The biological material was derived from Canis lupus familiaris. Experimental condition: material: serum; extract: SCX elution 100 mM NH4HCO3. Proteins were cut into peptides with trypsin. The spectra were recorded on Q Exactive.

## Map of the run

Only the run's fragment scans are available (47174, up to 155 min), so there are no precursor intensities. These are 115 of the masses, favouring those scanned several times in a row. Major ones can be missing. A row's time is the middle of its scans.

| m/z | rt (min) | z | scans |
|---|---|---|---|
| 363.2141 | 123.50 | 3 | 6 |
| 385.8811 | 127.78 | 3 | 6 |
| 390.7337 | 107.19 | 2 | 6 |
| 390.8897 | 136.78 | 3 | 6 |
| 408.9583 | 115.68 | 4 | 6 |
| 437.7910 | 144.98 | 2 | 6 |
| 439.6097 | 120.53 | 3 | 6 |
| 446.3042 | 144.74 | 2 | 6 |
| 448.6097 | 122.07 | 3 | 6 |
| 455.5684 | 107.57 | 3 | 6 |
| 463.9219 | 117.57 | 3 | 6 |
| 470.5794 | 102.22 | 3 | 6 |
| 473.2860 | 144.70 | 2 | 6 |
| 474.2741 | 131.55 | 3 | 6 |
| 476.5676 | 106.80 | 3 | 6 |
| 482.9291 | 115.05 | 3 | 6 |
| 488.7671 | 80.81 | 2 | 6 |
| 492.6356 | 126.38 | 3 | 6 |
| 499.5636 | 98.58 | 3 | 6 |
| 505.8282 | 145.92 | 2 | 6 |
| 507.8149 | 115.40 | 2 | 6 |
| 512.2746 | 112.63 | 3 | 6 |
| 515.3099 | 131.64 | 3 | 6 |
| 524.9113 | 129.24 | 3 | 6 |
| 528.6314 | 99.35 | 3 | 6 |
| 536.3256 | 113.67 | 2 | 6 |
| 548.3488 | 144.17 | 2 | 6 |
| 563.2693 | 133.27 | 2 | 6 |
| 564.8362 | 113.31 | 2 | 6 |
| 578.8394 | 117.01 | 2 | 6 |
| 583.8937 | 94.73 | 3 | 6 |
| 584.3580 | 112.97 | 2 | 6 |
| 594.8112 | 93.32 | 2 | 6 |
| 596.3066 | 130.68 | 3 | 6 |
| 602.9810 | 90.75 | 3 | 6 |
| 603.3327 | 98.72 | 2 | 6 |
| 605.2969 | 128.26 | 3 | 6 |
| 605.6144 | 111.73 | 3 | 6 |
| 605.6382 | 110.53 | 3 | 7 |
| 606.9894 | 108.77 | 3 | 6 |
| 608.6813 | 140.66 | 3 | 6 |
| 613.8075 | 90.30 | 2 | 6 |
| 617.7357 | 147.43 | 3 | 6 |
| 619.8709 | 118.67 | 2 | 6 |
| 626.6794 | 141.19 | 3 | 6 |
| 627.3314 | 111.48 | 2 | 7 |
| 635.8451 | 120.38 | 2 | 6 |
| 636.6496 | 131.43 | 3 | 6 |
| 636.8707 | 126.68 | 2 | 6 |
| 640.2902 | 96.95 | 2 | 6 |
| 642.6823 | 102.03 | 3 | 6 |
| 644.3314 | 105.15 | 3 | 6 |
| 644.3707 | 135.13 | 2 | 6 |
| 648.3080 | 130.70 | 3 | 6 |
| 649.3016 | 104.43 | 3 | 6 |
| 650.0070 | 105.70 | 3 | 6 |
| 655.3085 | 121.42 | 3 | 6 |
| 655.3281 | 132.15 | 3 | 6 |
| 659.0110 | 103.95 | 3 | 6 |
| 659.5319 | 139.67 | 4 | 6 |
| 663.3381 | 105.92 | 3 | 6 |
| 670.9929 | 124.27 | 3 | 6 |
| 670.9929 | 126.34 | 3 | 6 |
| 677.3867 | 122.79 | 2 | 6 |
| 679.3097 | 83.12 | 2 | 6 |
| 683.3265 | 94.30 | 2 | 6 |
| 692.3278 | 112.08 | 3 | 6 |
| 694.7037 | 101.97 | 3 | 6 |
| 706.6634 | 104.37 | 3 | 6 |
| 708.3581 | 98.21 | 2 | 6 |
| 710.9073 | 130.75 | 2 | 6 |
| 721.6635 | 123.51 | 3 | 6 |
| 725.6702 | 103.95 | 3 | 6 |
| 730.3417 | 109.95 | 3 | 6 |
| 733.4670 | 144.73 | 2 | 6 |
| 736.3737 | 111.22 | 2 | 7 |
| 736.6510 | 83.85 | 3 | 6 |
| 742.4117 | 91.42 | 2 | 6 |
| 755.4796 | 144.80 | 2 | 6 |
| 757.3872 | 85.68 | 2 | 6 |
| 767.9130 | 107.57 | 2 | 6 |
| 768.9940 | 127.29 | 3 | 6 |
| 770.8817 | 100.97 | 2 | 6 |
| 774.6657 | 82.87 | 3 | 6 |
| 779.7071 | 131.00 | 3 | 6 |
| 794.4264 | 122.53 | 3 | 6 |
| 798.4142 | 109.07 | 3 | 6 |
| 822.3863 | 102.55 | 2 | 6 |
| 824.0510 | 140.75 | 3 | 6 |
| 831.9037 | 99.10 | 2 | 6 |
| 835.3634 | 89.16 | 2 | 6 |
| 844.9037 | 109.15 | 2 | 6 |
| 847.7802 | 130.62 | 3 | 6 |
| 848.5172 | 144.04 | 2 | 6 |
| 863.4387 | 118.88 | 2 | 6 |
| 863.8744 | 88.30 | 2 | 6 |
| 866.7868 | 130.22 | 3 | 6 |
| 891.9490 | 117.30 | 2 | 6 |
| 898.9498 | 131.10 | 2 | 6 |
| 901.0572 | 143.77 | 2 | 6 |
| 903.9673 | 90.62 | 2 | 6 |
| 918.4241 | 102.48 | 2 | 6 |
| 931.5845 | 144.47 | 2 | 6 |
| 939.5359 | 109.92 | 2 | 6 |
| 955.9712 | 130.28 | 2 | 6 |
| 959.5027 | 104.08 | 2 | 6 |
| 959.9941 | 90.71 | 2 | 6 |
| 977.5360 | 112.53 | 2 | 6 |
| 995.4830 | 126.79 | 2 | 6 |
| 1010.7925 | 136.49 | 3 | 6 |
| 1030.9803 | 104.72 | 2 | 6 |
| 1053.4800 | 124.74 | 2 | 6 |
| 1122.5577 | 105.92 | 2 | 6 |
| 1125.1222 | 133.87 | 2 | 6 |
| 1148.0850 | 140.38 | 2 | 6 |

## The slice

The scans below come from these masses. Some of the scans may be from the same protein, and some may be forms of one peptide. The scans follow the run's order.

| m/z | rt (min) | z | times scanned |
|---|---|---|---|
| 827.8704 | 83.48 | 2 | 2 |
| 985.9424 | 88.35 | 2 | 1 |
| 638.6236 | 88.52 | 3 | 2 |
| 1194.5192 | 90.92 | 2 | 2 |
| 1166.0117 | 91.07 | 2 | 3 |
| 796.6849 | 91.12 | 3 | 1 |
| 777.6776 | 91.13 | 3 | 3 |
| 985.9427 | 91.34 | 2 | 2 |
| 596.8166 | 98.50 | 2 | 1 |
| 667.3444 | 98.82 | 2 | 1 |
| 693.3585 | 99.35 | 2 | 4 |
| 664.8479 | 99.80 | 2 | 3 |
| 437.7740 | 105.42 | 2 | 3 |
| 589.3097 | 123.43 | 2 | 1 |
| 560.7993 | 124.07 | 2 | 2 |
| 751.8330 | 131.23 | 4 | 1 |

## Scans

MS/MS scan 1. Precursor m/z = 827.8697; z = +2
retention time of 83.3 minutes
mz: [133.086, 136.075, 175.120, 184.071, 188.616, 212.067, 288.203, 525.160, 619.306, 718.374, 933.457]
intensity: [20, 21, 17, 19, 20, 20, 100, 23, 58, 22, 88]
Best candidate: NNDNTYSQVSEDLR - fairly confident
From: Fibrinogen alpha chain (FGA, A0A8I3NBI4)
Annotation:
y1: 175.12
y2: 288.20
y5: 619.31
y6: 718.37
y8: 933.46
b2-NH3: 212.07
imm(Y): 136.08

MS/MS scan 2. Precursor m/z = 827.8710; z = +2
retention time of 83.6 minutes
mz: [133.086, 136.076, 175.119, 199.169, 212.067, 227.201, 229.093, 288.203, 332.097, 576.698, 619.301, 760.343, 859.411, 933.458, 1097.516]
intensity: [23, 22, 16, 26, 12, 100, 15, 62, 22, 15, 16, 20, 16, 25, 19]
The same precursor as scan 1 and at about the same time. The peaks in common include scan 1's y1, y2, y5 and y8.
Best candidate: NNDNTYSQVSEDLR - fairly confident
From: Fibrinogen alpha chain (FGA, A0A8I3NBI4)
Annotation:
y1: 175.12
y2: 288.20
y5: 619.30
y8: 933.46
b2: 229.09
b2-NH3: 212.07
imm(Y): 136.08

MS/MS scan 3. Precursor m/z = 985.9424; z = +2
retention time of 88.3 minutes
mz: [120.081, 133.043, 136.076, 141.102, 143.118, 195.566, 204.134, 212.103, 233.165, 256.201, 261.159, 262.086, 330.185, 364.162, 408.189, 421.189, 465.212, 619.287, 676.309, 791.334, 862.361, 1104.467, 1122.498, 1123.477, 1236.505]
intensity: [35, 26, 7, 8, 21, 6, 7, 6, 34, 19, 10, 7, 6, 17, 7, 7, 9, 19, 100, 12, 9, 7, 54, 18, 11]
Best candidate: no confident match

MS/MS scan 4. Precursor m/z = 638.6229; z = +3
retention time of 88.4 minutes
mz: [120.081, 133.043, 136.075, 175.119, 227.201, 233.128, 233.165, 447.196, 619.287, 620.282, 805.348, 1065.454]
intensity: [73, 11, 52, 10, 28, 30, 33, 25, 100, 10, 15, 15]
Best candidate: FLC(+57.02)TGGVNPYADPNTC(+57.02)K - tentative
From: Complement factor B (CFB, A0A8C0RS56), if the peptide is right
Annotation:
y5: 619.29
y7: 805.35
y9: 1065.45
a2: 233.17
imm(F): 120.08
imm(C(cam)): 133.04
imm(Y): 136.08

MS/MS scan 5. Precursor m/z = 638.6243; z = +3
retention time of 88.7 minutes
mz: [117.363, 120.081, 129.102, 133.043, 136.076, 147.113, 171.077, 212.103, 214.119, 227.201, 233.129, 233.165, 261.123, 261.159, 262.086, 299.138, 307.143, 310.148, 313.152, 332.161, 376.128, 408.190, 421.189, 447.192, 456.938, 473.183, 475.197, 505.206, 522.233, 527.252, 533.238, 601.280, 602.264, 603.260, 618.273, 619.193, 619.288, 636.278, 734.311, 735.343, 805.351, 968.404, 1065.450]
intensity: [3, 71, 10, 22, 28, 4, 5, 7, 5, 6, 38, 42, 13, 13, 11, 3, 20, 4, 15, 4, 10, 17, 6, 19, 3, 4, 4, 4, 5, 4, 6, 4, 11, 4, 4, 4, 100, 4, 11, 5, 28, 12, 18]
Best candidate: FLC(+57.02)TGGVNPYADPNTC(+57.02)K - confident
From: Complement factor B (CFB, A0A8C0RS56)
Annotation:
y1: 147.11
y2: 307.14
y3: 408.19
y5: 619.29
y5++: 310.15
y6: 734.31
y7: 805.35
y8: 968.40
y9: 1065.45
y9++: 533.24
b2: 261.16
b3: 421.19
b4: 522.23
b6: 636.28
b7: 735.34
y1-H2O: 129.10
y4-NH3: 505.21
y5-H2O: 601.28
y5-NH3: 602.26
b6-H2O: 618.27
a2: 233.17
internal NP: 212.10
internal VN: 214.12
internal PY-CO: 233.13
internal PY: 261.12
internal C(+57.02)T: 262.09
internal PNT: 313.15
internal PYA: 332.16
internal NTC(+57.02): 376.13
internal PNTC(+57.02): 473.18
imm(F): 120.08
imm(C(cam)): 133.04
imm(Y): 136.08

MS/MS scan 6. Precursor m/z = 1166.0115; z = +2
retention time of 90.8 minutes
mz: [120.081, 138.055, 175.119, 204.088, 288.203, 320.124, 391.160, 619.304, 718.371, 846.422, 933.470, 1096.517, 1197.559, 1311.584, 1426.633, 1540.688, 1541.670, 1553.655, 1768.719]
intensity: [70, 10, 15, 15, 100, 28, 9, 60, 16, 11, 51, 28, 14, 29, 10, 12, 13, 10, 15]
Against scan 2, the neutral mass is about 676.28 Da heavier. Recurring here: scan 2's y1, y2, y5 and y8.
Best candidate: GDFATANNNDNTYSQVSEDLR - confident
From: Fibrinogen alpha chain (FGA, A0A8I3NBI4)
Annotation:
y1: 175.12
y2: 288.20
y5: 619.30
y6: 718.37
y7: 846.42
y8: 933.47
y9: 1096.52
y10: 1197.56
y12: 1426.63
y13: 1540.69
b3: 320.12
b4: 391.16
imm(F): 120.08

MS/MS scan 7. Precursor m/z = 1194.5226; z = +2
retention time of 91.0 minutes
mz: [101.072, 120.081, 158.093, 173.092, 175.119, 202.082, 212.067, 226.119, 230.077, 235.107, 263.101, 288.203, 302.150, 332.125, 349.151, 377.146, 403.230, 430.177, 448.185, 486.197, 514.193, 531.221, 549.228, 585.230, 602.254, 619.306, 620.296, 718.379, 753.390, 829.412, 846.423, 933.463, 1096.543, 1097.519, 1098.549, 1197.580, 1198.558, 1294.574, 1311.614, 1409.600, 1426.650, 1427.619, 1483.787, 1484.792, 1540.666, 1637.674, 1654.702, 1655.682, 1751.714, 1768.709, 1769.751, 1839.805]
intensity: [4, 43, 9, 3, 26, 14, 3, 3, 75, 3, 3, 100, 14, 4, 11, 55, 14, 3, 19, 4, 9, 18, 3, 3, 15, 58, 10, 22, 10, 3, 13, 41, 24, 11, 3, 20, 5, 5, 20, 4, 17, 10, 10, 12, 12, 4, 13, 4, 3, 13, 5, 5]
Against scan 6, this peptide measures about 57.02 Da heavier. Shared peaks include scan 6's y2, y5, y6, y7, y8, y10, y12 and y13. Shifted by that mass: scan 6's b3 to 377.15, b4 to 448.19.
Best candidate: (+57.02)-GDFATANNNDNTYSQVSEDLR - leaning / GD(+57.02)FATANNNDNTYSQVSEDLR - doubtful
The peaks do not settle the modification site.
From: Fibrinogen alpha chain (FGA, A0A8I3NBI4), if the peptide is right
Annotation under the best match:
y1: 175.12
y2: 288.20
y3: 403.23
y5: 619.31
y6: 718.38
y7: 846.42
y8: 933.46
y9: 1096.54
y10: 1197.58
y11: 1311.61
y12: 1426.65
y13: 1540.67
y14: 1654.70
y16: 1839.81
b2: 230.08
b3: 377.15
b4: 448.19
b5: 549.23
b16: 1769.75
y1-NH3: 158.09
y7-NH3: 829.41
y11-NH3: 1294.57
y12-NH3: 1409.60
y14-NH3: 1637.67
b2-H2O: 212.07
b4-H2O: 430.18
b5-H2O: 531.22
b6-H2O: 602.25
b16-H2O: 1751.71
a2: 202.08
a3: 349.15
internal AT: 173.09
internal DF-CO: 235.11
internal DF: 263.10
imm(Q): 101.07
imm(F): 120.08

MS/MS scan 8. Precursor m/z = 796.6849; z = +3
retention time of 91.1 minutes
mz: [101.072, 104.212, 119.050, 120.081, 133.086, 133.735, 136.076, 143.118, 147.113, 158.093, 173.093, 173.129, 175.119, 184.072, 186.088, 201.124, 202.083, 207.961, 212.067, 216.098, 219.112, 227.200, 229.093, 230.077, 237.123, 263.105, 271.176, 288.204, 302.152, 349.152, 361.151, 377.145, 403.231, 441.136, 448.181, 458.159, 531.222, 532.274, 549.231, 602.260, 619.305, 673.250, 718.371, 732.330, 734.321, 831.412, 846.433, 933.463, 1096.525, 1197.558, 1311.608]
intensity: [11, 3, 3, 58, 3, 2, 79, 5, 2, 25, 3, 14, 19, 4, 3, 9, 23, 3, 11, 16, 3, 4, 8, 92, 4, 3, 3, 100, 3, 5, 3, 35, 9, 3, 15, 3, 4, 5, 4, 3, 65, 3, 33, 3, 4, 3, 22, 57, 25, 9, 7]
Against scan 6, the neutral mass is about 57.02 Da heavier. Shared peaks include that scan's y1, y2, y5, y6, y7, y8 and y9. Shifted by that mass: that scan's b3 to 377.15, b4 to 448.18.
Best candidate: (+57.02)-GDFATANNNDNTYSQVSEDLR - leaning
From: Fibrinogen alpha chain (FGA, A0A8I3NBI4), if the peptide is right
Annotation:
y1: 175.12
y2: 288.20
y3: 403.23
y4: 532.27
y5: 619.31
y6: 718.37
y7: 846.43
y8: 933.46
y9: 1096.53
y11: 1311.61
b2: 230.08
b3: 377.15
b4: 448.18
b5: 549.23
y1-NH3: 158.09
y2-NH3: 271.18
b2-H2O: 212.07
b5-H2O: 531.22
b6-H2O: 602.26
a2: 202.08
a3: 349.15
internal AT: 173.09
internal AN: 186.09
internal NT: 216.10
internal FA: 219.11
internal NN: 229.09
internal DF: 263.11
imm(Q): 101.07
imm(F): 120.08
imm(Y): 136.08

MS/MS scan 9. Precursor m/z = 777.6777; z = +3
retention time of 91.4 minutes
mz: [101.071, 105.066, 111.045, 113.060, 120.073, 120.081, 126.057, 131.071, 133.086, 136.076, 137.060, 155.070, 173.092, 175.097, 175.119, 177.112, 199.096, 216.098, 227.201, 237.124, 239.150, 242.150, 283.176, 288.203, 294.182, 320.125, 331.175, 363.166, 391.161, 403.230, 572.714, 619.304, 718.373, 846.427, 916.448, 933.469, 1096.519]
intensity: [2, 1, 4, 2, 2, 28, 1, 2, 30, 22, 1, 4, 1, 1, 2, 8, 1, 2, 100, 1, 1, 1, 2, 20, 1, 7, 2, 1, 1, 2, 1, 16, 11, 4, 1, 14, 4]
Same neutral mass as scan 6, in a different charge state. Shared peaks include that scan's b4, y1, y2, y5, y6, y7, y8 and y9.
Best candidate: GDFATANNNDNTYSQVSEDLR - confident
From: Fibrinogen alpha chain (FGA, A0A8I3NBI4)
Annotation:
y1: 175.12
y2: 288.20
y3: 403.23
y5: 619.30
y6: 718.37
y7: 846.43
y8: 933.47
y9: 1096.52
b3: 320.13
b4: 391.16
a4: 363.17
internal AT: 173.09
internal NT: 216.10
imm(Q): 101.07
imm(F): 120.08
imm(Y): 136.08

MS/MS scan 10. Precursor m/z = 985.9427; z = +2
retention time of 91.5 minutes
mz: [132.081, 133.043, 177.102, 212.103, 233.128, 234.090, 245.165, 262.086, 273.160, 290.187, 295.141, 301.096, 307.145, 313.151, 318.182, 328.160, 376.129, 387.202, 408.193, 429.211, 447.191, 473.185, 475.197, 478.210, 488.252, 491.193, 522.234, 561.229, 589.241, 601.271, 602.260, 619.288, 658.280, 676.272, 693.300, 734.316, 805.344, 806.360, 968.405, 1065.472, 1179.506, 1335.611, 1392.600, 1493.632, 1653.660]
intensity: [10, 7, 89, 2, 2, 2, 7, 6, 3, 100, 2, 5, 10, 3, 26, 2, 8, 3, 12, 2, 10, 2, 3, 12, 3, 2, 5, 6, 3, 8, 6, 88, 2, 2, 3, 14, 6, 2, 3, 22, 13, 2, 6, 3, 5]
Against scan 5, the neutral mass is about 57.02 Da heavier. Shared peaks include that scan's y2, y3, y5, y6, y7, y8 and y9. Moved by the same mass: that scan's b2 to 318.18, b3 to 478.21, b6 to 693.30.
Best candidate: (+57.02)-FLC(+57.02)TGGVNPYADPNTC(+57.02)K - leaning
From: Complement factor B (CFB, A0A8C0RS56), if the peptide is right
Annotation:
y2: 307.15
y3: 408.19
y4: 522.23
y5: 619.29
y6: 734.32
y7: 805.34
y8: 968.41
y9: 1065.47
y10: 1179.51
y12: 1335.61
y13: 1392.60
b2: 318.18
b3: 478.21
b6: 693.30
y5-H2O: 601.27
y5-NH3: 602.26
a1: 177.10
a2: 290.19
internal NP: 212.10
internal C(+57.02)T-CO: 234.09
internal C(+57.02)T: 262.09
internal PNT-H2O: 295.14
internal PNT: 313.15
internal GGVN: 328.16
internal NTC(+57.02): 376.13
internal PYAD: 447.19
internal PNTC(+57.02): 473.19
internal PYADPN: 658.28
imm(C(cam)): 133.04

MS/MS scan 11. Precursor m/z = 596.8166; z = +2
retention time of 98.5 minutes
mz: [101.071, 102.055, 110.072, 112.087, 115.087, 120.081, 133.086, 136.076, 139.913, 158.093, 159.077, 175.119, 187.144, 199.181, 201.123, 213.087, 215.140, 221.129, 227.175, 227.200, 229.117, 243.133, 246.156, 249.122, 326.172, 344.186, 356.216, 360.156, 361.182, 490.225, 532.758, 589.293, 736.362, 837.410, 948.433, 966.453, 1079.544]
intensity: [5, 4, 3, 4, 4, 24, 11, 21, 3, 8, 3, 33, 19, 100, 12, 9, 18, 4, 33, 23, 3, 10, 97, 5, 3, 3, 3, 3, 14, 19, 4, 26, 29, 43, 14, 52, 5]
Best candidate: LLETFVEDAR - confident
From: Serpin family A member 3 (SERPINA3, A0A8P0NIS8)
Annotation:
y1: 175.12
y2: 246.16
y3: 361.18
y4: 490.23
y5: 589.29
y6: 736.36
y7: 837.41
y8: 966.45
y9: 1079.54
b2: 227.18
b3: 356.22
y1-NH3: 158.09
y8-H2O: 948.43
a2: 199.18
internal VE-CO: 201.12
internal LE-CO: 215.14
internal TF-CO: 221.13
internal VE: 229.12
internal LE: 243.13
internal TF: 249.12
imm(E): 102.06
imm(R-NH3): 112.09
imm(F): 120.08

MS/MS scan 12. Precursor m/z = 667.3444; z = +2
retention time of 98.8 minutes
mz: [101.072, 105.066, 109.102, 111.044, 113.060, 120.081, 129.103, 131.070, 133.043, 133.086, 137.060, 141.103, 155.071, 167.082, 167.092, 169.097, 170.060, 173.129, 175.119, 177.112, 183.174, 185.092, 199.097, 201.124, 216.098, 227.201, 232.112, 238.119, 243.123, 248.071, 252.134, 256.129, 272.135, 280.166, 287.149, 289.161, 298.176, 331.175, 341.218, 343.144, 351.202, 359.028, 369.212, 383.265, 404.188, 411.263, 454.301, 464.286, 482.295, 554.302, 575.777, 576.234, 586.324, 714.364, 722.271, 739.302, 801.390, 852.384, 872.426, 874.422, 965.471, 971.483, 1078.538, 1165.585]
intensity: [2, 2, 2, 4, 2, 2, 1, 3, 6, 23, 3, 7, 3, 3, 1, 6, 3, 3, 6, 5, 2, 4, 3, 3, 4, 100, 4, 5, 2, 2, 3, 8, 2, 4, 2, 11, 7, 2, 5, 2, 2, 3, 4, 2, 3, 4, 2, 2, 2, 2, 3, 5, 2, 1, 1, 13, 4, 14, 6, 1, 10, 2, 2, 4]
Best candidate: APSLLIYGDDNR - confident
From: Ig-like domain-containing protein (A0A8C0P2F2)
Annotation:
y1: 175.12
y2: 289.16
y3: 404.19
y5: 576.23
y6: 739.30
y7: 852.38
y8: 965.47
y9: 1078.54
y10: 1165.59
b2: 169.10
b3: 256.13
b4: 369.21
b5: 482.30
y2-NH3: 272.14
y6-NH3: 722.27
b3-H2O: 238.12
b4-H2O: 351.20
b5-H2O: 464.29
a2: 141.10
a4: 341.22
a5: 454.30
internal PSL-H2O: 280.17
internal PSL: 298.18
internal PSLL: 411.26

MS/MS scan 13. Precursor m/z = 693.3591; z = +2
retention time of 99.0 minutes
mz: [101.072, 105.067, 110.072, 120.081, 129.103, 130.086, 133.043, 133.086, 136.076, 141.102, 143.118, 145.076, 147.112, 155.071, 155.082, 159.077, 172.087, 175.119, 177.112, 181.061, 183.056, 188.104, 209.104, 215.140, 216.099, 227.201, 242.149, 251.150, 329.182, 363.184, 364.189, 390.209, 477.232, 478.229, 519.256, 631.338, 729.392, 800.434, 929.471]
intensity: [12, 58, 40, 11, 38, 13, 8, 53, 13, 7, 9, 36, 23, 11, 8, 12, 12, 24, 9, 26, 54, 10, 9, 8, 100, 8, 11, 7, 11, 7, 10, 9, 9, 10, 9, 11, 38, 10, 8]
Best candidate: SQLQEAPLE(+57.02)WK - leaning
From: Fibrinogen alpha chain (FGA, A0A8I3NBI4), if the peptide is right
Annotation:
y1: 147.11
y3: 519.26
y5: 729.39
y6: 800.43
y7: 929.47
b2: 216.10
b3: 329.18
y1-H2O: 129.10
y1-NH3: 130.09
a2: 188.10
imm(Q): 101.07

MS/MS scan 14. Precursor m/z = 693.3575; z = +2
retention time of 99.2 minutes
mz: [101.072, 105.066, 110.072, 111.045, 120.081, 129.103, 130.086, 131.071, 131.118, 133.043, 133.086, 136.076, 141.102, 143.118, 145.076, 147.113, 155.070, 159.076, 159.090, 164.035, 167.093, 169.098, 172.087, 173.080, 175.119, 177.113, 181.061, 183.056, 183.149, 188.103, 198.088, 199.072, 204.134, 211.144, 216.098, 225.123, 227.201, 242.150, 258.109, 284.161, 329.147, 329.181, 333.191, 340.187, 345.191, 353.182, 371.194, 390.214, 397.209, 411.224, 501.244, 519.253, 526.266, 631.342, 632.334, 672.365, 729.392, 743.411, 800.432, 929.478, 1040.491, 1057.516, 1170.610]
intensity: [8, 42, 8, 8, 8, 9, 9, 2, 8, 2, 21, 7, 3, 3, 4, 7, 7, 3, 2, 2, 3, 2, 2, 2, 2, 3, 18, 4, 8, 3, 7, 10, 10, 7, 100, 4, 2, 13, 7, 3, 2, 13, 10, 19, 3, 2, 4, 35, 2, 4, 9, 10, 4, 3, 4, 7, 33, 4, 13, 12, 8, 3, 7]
Best candidate: SQLQEAPLE(+57.02)WK - leaning
From: Fibrinogen alpha chain (FGA, A0A8I3NBI4), if the peptide is right
Annotation:
y1: 147.11
y2: 333.19
y3: 519.25
y4: 632.33
y5: 729.39
y6: 800.43
y7: 929.48
y8: 1057.52
y9: 1170.61
b2: 216.10
b3: 329.18
y1-H2O: 129.10
y1-NH3: 130.09
y3-H2O: 501.24
y8-NH3: 1040.49
b2-H2O: 198.09
b2-NH3: 199.07
a2: 188.10
internal AP-CO: 141.10
internal AP: 169.10
internal PL-CO: 183.15
internal PL: 211.14
internal QL: 242.15
internal QE: 258.11
internal QEA: 329.15
internal LQE-H2O: 353.18
internal LQE: 371.19
internal PLE(+57.02): 397.21
internal EAPL: 411.22
imm(Q): 101.07
imm(W): 159.09

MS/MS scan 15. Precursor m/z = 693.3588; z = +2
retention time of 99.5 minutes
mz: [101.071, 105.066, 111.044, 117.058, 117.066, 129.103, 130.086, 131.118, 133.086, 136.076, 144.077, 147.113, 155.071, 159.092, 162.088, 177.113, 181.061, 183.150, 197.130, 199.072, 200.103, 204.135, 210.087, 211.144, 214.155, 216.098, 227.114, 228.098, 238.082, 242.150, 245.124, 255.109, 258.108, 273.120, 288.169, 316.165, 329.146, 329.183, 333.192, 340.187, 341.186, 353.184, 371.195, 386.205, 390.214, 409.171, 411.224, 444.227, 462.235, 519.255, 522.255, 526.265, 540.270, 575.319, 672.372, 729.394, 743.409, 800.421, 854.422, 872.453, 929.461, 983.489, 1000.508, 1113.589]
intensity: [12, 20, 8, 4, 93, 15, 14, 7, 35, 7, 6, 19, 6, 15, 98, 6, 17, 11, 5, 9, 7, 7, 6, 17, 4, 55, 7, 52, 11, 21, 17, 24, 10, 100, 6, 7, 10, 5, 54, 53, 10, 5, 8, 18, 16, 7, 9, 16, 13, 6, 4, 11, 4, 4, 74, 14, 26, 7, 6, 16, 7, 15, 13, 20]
Best candidate: (+57.02)-SQLQEAPLEWK - leaning
From: Fibrinogen alpha chain (FGA, A0A8I3NBI4), if the peptide is right
Annotation:
y1: 147.11
y2: 333.19
y3: 462.24
y4: 575.32
y5: 672.37
y6: 743.41
y7: 872.45
y8: 1000.51
y9: 1113.59
b2: 273.12
b3: 386.21
y1-H2O: 129.10
y1-NH3: 130.09
y2-NH3: 316.17
y3-H2O: 444.23
y8-NH3: 983.49
b2-H2O: 255.11
a1: 117.07
a2: 245.12
internal PL-CO: 183.15
internal PL: 211.14
internal QL-CO: 214.16
internal QL: 242.15
internal QE: 258.11
internal QEA: 329.15
internal PLE: 340.19
internal LQE-H2O: 353.18
internal LQE: 371.20
internal EAPL: 411.22
internal PLEW: 526.27
imm(Q): 101.07
imm(W): 159.09

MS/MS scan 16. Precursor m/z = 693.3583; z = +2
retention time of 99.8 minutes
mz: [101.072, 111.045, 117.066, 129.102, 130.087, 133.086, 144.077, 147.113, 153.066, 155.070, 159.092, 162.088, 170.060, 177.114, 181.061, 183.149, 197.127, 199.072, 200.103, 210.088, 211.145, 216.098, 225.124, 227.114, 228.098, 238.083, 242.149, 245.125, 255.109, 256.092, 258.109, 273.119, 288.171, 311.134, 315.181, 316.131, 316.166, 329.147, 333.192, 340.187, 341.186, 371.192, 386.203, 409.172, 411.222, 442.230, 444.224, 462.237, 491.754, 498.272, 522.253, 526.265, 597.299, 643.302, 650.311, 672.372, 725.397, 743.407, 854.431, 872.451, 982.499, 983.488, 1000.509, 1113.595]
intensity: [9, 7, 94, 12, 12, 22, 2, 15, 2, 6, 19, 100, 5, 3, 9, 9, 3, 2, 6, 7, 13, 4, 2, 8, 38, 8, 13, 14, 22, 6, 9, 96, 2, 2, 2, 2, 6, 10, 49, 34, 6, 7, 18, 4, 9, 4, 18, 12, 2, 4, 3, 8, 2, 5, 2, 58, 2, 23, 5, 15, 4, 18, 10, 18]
Best candidate: (+57.02)-SQLQEAPLEWK - leaning
From: Fibrinogen alpha chain (FGA, A0A8I3NBI4), if the peptide is right
Annotation:
y1: 147.11
y2: 333.19
y3: 462.24
y5: 672.37
y6: 743.41
y7: 872.45
y8: 1000.51
y9: 1113.60
b2: 273.12
b3: 386.20
b5: 643.30
y1-H2O: 129.10
y1-NH3: 130.09
y2-H2O: 315.18
y2-NH3: 316.17
y3-H2O: 444.22
y6-H2O: 725.40
y8-H2O: 982.50
y8-NH3: 983.49
y8-H2O++: 491.75
b2-H2O: 255.11
b2-NH3: 256.09
a1: 117.07
a2: 245.13
internal PL-CO: 183.15
internal PL: 211.15
internal QL: 242.15
internal QE: 258.11
internal QEA-H2O: 311.13
internal EW: 316.13
internal QEA: 329.15
internal PLE: 340.19
internal LQE: 371.19
internal EAPL: 411.22
internal LQEA: 442.23
internal PLEW: 526.27
imm(Q): 101.07
imm(W): 159.09

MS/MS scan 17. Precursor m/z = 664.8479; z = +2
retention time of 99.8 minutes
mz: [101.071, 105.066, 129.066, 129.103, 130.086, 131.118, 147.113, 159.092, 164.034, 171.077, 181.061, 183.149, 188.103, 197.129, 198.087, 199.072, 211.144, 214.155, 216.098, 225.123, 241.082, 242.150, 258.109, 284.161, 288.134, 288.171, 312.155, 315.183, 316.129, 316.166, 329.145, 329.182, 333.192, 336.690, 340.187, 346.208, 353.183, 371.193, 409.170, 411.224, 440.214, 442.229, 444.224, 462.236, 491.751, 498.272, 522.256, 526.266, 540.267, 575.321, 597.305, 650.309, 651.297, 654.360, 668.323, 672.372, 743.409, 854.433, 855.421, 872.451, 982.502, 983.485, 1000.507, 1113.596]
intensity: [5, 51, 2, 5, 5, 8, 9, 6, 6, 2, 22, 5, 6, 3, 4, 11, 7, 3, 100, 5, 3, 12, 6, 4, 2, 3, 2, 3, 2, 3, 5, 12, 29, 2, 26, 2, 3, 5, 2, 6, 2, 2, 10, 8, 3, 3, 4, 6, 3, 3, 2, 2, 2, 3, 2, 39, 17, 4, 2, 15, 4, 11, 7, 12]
Best candidate: SQLQEAPLEWK - confident
From: Fibrinogen alpha chain (FGA, A0A8I3NBI4)
Annotation:
y1: 147.11
y2: 333.19
y3: 462.24
y4: 575.32
y5: 672.37
y5++: 336.69
y6: 743.41
y7: 872.45
y8: 1000.51
y9: 1113.60
b2: 216.10
b3: 329.18
y1-H2O: 129.10
y1-NH3: 130.09
y2-H2O: 315.18
y2-NH3: 316.17
y3-H2O: 444.22
y5-H2O: 654.36
y7-H2O: 854.43
y7-NH3: 855.42
y8-H2O: 982.50
y8-NH3: 983.49
y8-H2O++: 491.75
b2-H2O: 198.09
b2-NH3: 199.07
b3-NH3: 312.16
b4-NH3: 440.21
a2: 188.10
internal PL-CO: 183.15
internal PL: 211.14
internal QL-CO: 214.16
internal QL: 242.15
internal QE: 258.11
internal EW-CO: 288.13
internal EW: 316.13
internal QEA: 329.15
internal PLE: 340.19
internal LQE-H2O: 353.18
internal LQE: 371.19
internal EAPL: 411.22
internal LQEA: 442.23
internal PLEW: 526.27
imm(Q): 101.07
imm(W): 159.09

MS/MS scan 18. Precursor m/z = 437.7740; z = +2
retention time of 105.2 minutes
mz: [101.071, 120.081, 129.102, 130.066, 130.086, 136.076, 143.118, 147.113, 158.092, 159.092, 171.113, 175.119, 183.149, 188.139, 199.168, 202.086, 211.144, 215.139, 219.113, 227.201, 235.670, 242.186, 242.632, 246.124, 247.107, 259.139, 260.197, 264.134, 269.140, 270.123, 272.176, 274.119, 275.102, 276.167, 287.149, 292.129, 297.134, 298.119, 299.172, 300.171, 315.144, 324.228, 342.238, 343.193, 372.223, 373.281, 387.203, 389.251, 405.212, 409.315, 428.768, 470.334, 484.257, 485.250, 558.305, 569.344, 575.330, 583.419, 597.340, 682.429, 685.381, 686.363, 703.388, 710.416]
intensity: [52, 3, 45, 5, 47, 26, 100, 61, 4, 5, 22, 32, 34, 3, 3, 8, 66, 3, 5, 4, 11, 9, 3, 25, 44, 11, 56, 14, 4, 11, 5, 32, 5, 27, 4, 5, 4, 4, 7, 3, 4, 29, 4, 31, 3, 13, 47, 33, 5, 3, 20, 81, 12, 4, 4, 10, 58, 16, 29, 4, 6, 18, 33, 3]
Best candidate: QYLPLLK - confident
From: Fibrinogen alpha chain (FGA, A0A8I3NBI4)
Annotation:
y1: 147.11
y2: 260.20
y3: 373.28
y4: 470.33
y4++: 235.67
y5: 583.42
b2: 292.13
b3: 405.21
y1-H2O: 129.10
y1-NH3: 130.09
y2-H2O: 242.19
b2-H2O: 274.12
b2-NH3: 275.10
b3-H2O: 387.20
b4-H2O: 484.26
b5-H2O: 597.34
a1: 101.07
a2: 264.13
p-H2O++: 428.77
internal LP-CO: 183.15
internal LP: 211.14
internal LPL: 324.23
imm(Y): 136.08

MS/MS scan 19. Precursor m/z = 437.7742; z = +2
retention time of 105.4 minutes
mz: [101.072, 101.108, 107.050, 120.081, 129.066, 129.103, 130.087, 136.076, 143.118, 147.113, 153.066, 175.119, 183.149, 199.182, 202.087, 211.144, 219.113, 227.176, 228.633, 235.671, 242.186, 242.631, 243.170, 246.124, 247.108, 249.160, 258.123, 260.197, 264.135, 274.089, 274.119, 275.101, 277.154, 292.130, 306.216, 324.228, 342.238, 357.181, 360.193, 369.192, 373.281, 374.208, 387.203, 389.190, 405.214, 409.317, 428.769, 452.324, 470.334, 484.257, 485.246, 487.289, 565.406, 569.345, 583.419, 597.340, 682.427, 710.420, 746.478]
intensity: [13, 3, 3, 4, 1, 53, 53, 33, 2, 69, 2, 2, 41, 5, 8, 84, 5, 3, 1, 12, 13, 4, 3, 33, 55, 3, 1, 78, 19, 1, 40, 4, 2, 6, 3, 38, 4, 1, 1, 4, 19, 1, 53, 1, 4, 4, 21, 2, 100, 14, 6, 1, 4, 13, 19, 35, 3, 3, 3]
The same precursor as scan 18 and at about the same time. The peaks in common include that scan's b2, b3, y1, y2, y3, y4, y4++ and y5.
Best candidate: QYLPLLK - confident
From: Fibrinogen alpha chain (FGA, A0A8I3NBI4)
Annotation:
y1: 147.11
y2: 260.20
y3: 373.28
y4: 470.33
y4++: 235.67
y5: 583.42
y6: 746.48
b2: 292.13
b3: 405.21
y1-H2O: 129.10
y1-NH3: 130.09
y2-H2O: 242.19
y2-NH3: 243.17
y4-H2O: 452.32
b2-H2O: 274.12
b2-NH3: 275.10
b3-H2O: 387.20
b4-H2O: 484.26
b5-H2O: 597.34
b6-H2O: 710.42
a1: 101.07
a2: 264.14
p-H2O++: 428.77
internal LP-CO: 183.15
internal LL-CO: 199.18
internal LP: 211.14
internal LL: 227.18
internal YL-CO: 249.16
internal YL: 277.15
internal LPL: 324.23
internal YLP: 374.21
internal YLPL: 487.29
imm(K): 101.11
imm(Y): 136.08

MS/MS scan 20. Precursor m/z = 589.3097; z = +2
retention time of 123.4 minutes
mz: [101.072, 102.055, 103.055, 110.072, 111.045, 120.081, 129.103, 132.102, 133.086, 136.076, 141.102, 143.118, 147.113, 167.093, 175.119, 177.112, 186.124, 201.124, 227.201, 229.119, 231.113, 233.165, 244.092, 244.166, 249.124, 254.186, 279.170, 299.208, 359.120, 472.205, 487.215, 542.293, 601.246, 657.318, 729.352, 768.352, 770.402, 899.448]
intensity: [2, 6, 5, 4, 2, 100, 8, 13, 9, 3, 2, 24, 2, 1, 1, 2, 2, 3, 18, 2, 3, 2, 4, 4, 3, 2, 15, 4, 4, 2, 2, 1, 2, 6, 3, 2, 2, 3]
Best candidate: (+57.02)-LKNEDLEFL - leaning / LK(+57.02)NEDLEFL - doubtful
The peaks do not settle the modification site.
From: Complement factor B (CFB, A0A8C0RS56), if the peptide is right
Annotation under the best match:
y1: 132.10
y2: 279.17
b2: 299.21
b4: 542.29
b5: 657.32
b6: 770.40
b7: 899.45
a1: 143.12
internal DL-CO: 201.12
internal DL: 229.12
internal NE: 244.09
internal NED: 359.12
internal NEDL: 472.21
internal KNED: 487.22
imm(E): 102.06
imm(F): 120.08

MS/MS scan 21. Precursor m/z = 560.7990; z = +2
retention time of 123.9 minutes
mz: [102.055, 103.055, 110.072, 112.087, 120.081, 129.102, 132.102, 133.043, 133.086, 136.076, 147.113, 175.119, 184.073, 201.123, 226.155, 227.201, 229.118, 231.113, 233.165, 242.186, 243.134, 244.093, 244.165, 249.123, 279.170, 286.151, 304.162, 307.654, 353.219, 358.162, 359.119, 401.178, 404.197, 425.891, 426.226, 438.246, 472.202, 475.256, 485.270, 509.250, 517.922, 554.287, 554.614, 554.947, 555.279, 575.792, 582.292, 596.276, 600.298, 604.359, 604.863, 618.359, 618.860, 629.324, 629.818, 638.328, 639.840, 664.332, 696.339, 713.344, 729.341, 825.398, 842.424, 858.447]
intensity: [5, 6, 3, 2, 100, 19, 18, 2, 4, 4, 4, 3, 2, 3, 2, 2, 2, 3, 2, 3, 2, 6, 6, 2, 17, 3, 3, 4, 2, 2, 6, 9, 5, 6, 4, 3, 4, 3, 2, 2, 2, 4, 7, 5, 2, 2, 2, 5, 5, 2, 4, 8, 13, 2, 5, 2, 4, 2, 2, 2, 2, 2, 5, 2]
Best candidate: LKNEDLEFL - confident
From: Complement factor B (CFB, A0A8C0RS56)
Annotation:
y1: 132.10
y2: 279.17
b2: 242.19
b4: 485.27
b5: 600.30
b7: 842.42
b5-H2O: 582.29
b7-NH3: 825.40
internal DL-CO: 201.12
internal DL: 229.12
internal LE: 243.13
internal NE: 244.09
internal EDL: 358.16
internal NED: 359.12
internal NEDL: 472.20
imm(E): 102.06
imm(F): 120.08

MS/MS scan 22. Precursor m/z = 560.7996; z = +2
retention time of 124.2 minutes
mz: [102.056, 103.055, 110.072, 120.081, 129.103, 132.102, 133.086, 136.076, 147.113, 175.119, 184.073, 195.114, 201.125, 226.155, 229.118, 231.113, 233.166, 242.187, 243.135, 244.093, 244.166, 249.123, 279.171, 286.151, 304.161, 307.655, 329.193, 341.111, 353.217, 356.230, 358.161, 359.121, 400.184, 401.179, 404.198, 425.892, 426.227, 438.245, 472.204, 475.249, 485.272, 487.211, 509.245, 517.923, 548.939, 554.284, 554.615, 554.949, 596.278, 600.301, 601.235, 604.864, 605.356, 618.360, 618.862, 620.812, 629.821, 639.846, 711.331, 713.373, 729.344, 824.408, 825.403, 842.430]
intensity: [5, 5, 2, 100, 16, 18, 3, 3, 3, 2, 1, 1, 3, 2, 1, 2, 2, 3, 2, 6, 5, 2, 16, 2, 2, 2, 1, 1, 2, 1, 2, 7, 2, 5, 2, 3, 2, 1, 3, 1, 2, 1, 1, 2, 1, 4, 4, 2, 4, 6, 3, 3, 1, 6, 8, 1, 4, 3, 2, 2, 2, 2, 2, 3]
The same precursor as scan 21 and at about the same time. Shared peaks include that scan's b2, b4, b5, b7, y1 and y2.
Best candidate: LKNEDLEFL - confident
From: Complement factor B (CFB, A0A8C0RS56)
Annotation:
y1: 132.10
y2: 279.17
b2: 242.19
b3: 356.23
b4: 485.27
b5: 600.30
b7: 842.43
b7-H2O: 824.41
b7-NH3: 825.40
internal DL-CO: 201.13
internal DL: 229.12
internal LE: 243.14
internal NE: 244.09
internal NED-H2O: 341.11
internal EDL: 358.16
internal NED: 359.12
internal NEDL: 472.20
imm(E): 102.06
imm(F): 120.08

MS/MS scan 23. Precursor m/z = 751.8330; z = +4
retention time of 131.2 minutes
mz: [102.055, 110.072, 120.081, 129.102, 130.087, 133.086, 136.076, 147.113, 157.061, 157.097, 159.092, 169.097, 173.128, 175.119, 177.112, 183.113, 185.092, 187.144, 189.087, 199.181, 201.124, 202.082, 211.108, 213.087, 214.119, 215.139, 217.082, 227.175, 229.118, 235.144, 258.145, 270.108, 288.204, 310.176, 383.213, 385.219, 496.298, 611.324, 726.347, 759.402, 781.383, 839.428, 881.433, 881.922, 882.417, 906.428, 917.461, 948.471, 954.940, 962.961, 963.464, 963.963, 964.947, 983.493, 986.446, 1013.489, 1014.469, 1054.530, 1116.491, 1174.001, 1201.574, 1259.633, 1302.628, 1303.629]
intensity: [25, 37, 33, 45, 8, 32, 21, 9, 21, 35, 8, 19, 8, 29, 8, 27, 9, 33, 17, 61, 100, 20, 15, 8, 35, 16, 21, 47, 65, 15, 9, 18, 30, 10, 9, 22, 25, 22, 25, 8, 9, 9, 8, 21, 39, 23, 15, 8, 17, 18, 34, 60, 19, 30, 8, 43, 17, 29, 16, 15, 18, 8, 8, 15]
Best candidate: EVVNSEDGSDC(+57.02)GDLSHTFAGSLDDLHAR picked at isotope +1 - fairly confident
From: Fibrinogen alpha chain (FGA, A0A8I3NBI4)
Annotation:
y1: 175.12
y3: 383.21
y4: 496.30
y5: 611.32
y6: 726.35
y7: 839.43
y9: 983.49
y10: 1054.53
y11: 1201.57
y12: 1302.63
y17++: 906.43
y18++: 986.45
b2: 229.12
b2-H2O: 211.11
b3-H2O: 310.18
a1: 102.06
a2: 201.12
internal GSL: 258.15
imm(H): 110.07
imm(F): 120.08
y12 isotope: 1303.63

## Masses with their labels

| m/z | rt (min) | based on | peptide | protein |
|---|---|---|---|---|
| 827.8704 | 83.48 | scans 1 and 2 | NNDNTYSQVSEDLR | FGA |
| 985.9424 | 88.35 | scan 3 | no label | - |
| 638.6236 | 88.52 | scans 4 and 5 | FLC(+57.02)TGGVNPYADPNTC(+57.02)K | CFB |
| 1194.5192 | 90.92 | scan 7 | (+57.02)-GDFATANNNDNTYSQVSEDLR (uncertain) | FGA, if the peptide is right |
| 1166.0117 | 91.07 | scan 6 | GDFATANNNDNTYSQVSEDLR | FGA |
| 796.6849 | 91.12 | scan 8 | (+57.02)-GDFATANNNDNTYSQVSEDLR (uncertain) | FGA, if the peptide is right |
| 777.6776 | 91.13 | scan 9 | GDFATANNNDNTYSQVSEDLR | FGA |
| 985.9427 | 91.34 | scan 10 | (+57.02)-FLC(+57.02)TGGVNPYADPNTC(+57.02)K (uncertain) | CFB, if the peptide is right |
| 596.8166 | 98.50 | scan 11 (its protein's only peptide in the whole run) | LLETFVEDAR | SERPINA3 (rests on one peptide) |
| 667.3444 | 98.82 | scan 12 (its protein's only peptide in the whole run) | APSLLIYGDDNR | Ig-like domain-containing protein (A0A8C0P2F2) (rests on one peptide) |
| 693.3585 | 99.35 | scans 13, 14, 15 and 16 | (+57.02)-SQLQEAPLEWK (uncertain) | FGA, if the peptide is right |
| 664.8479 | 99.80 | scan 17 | SQLQEAPLEWK | FGA |
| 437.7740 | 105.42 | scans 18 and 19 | QYLPLLK | FGA |
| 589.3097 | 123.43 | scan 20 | (+57.02)-LKNEDLEFL (uncertain) | CFB, if the peptide is right |
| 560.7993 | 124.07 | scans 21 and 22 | LKNEDLEFL | CFB |
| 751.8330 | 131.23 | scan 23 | EVVNSEDGSDC(+57.02)GDLSHTFAGSLDDLHAR picked at isotope +1 | FGA |

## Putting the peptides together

- Scans 1, 2, 6, 9, 17, 18, 19 and 23: 5 peptides of Fibrinogen alpha chain (FGA, A0A8I3NBI4). These scans cover residues 115-135, 219-225, 239-249 and 531-558 of its 907 residues. Scans 7, 8, 13, 14, 15 and 16 may belong here too.
- Scans 5, 21 and 22: 2 peptides of Complement factor B (CFB, A0A8C0RS56). These scans cover residues 713-729 and 789-797 of its 797 residues. Scans 4, 10 and 20 may belong here too.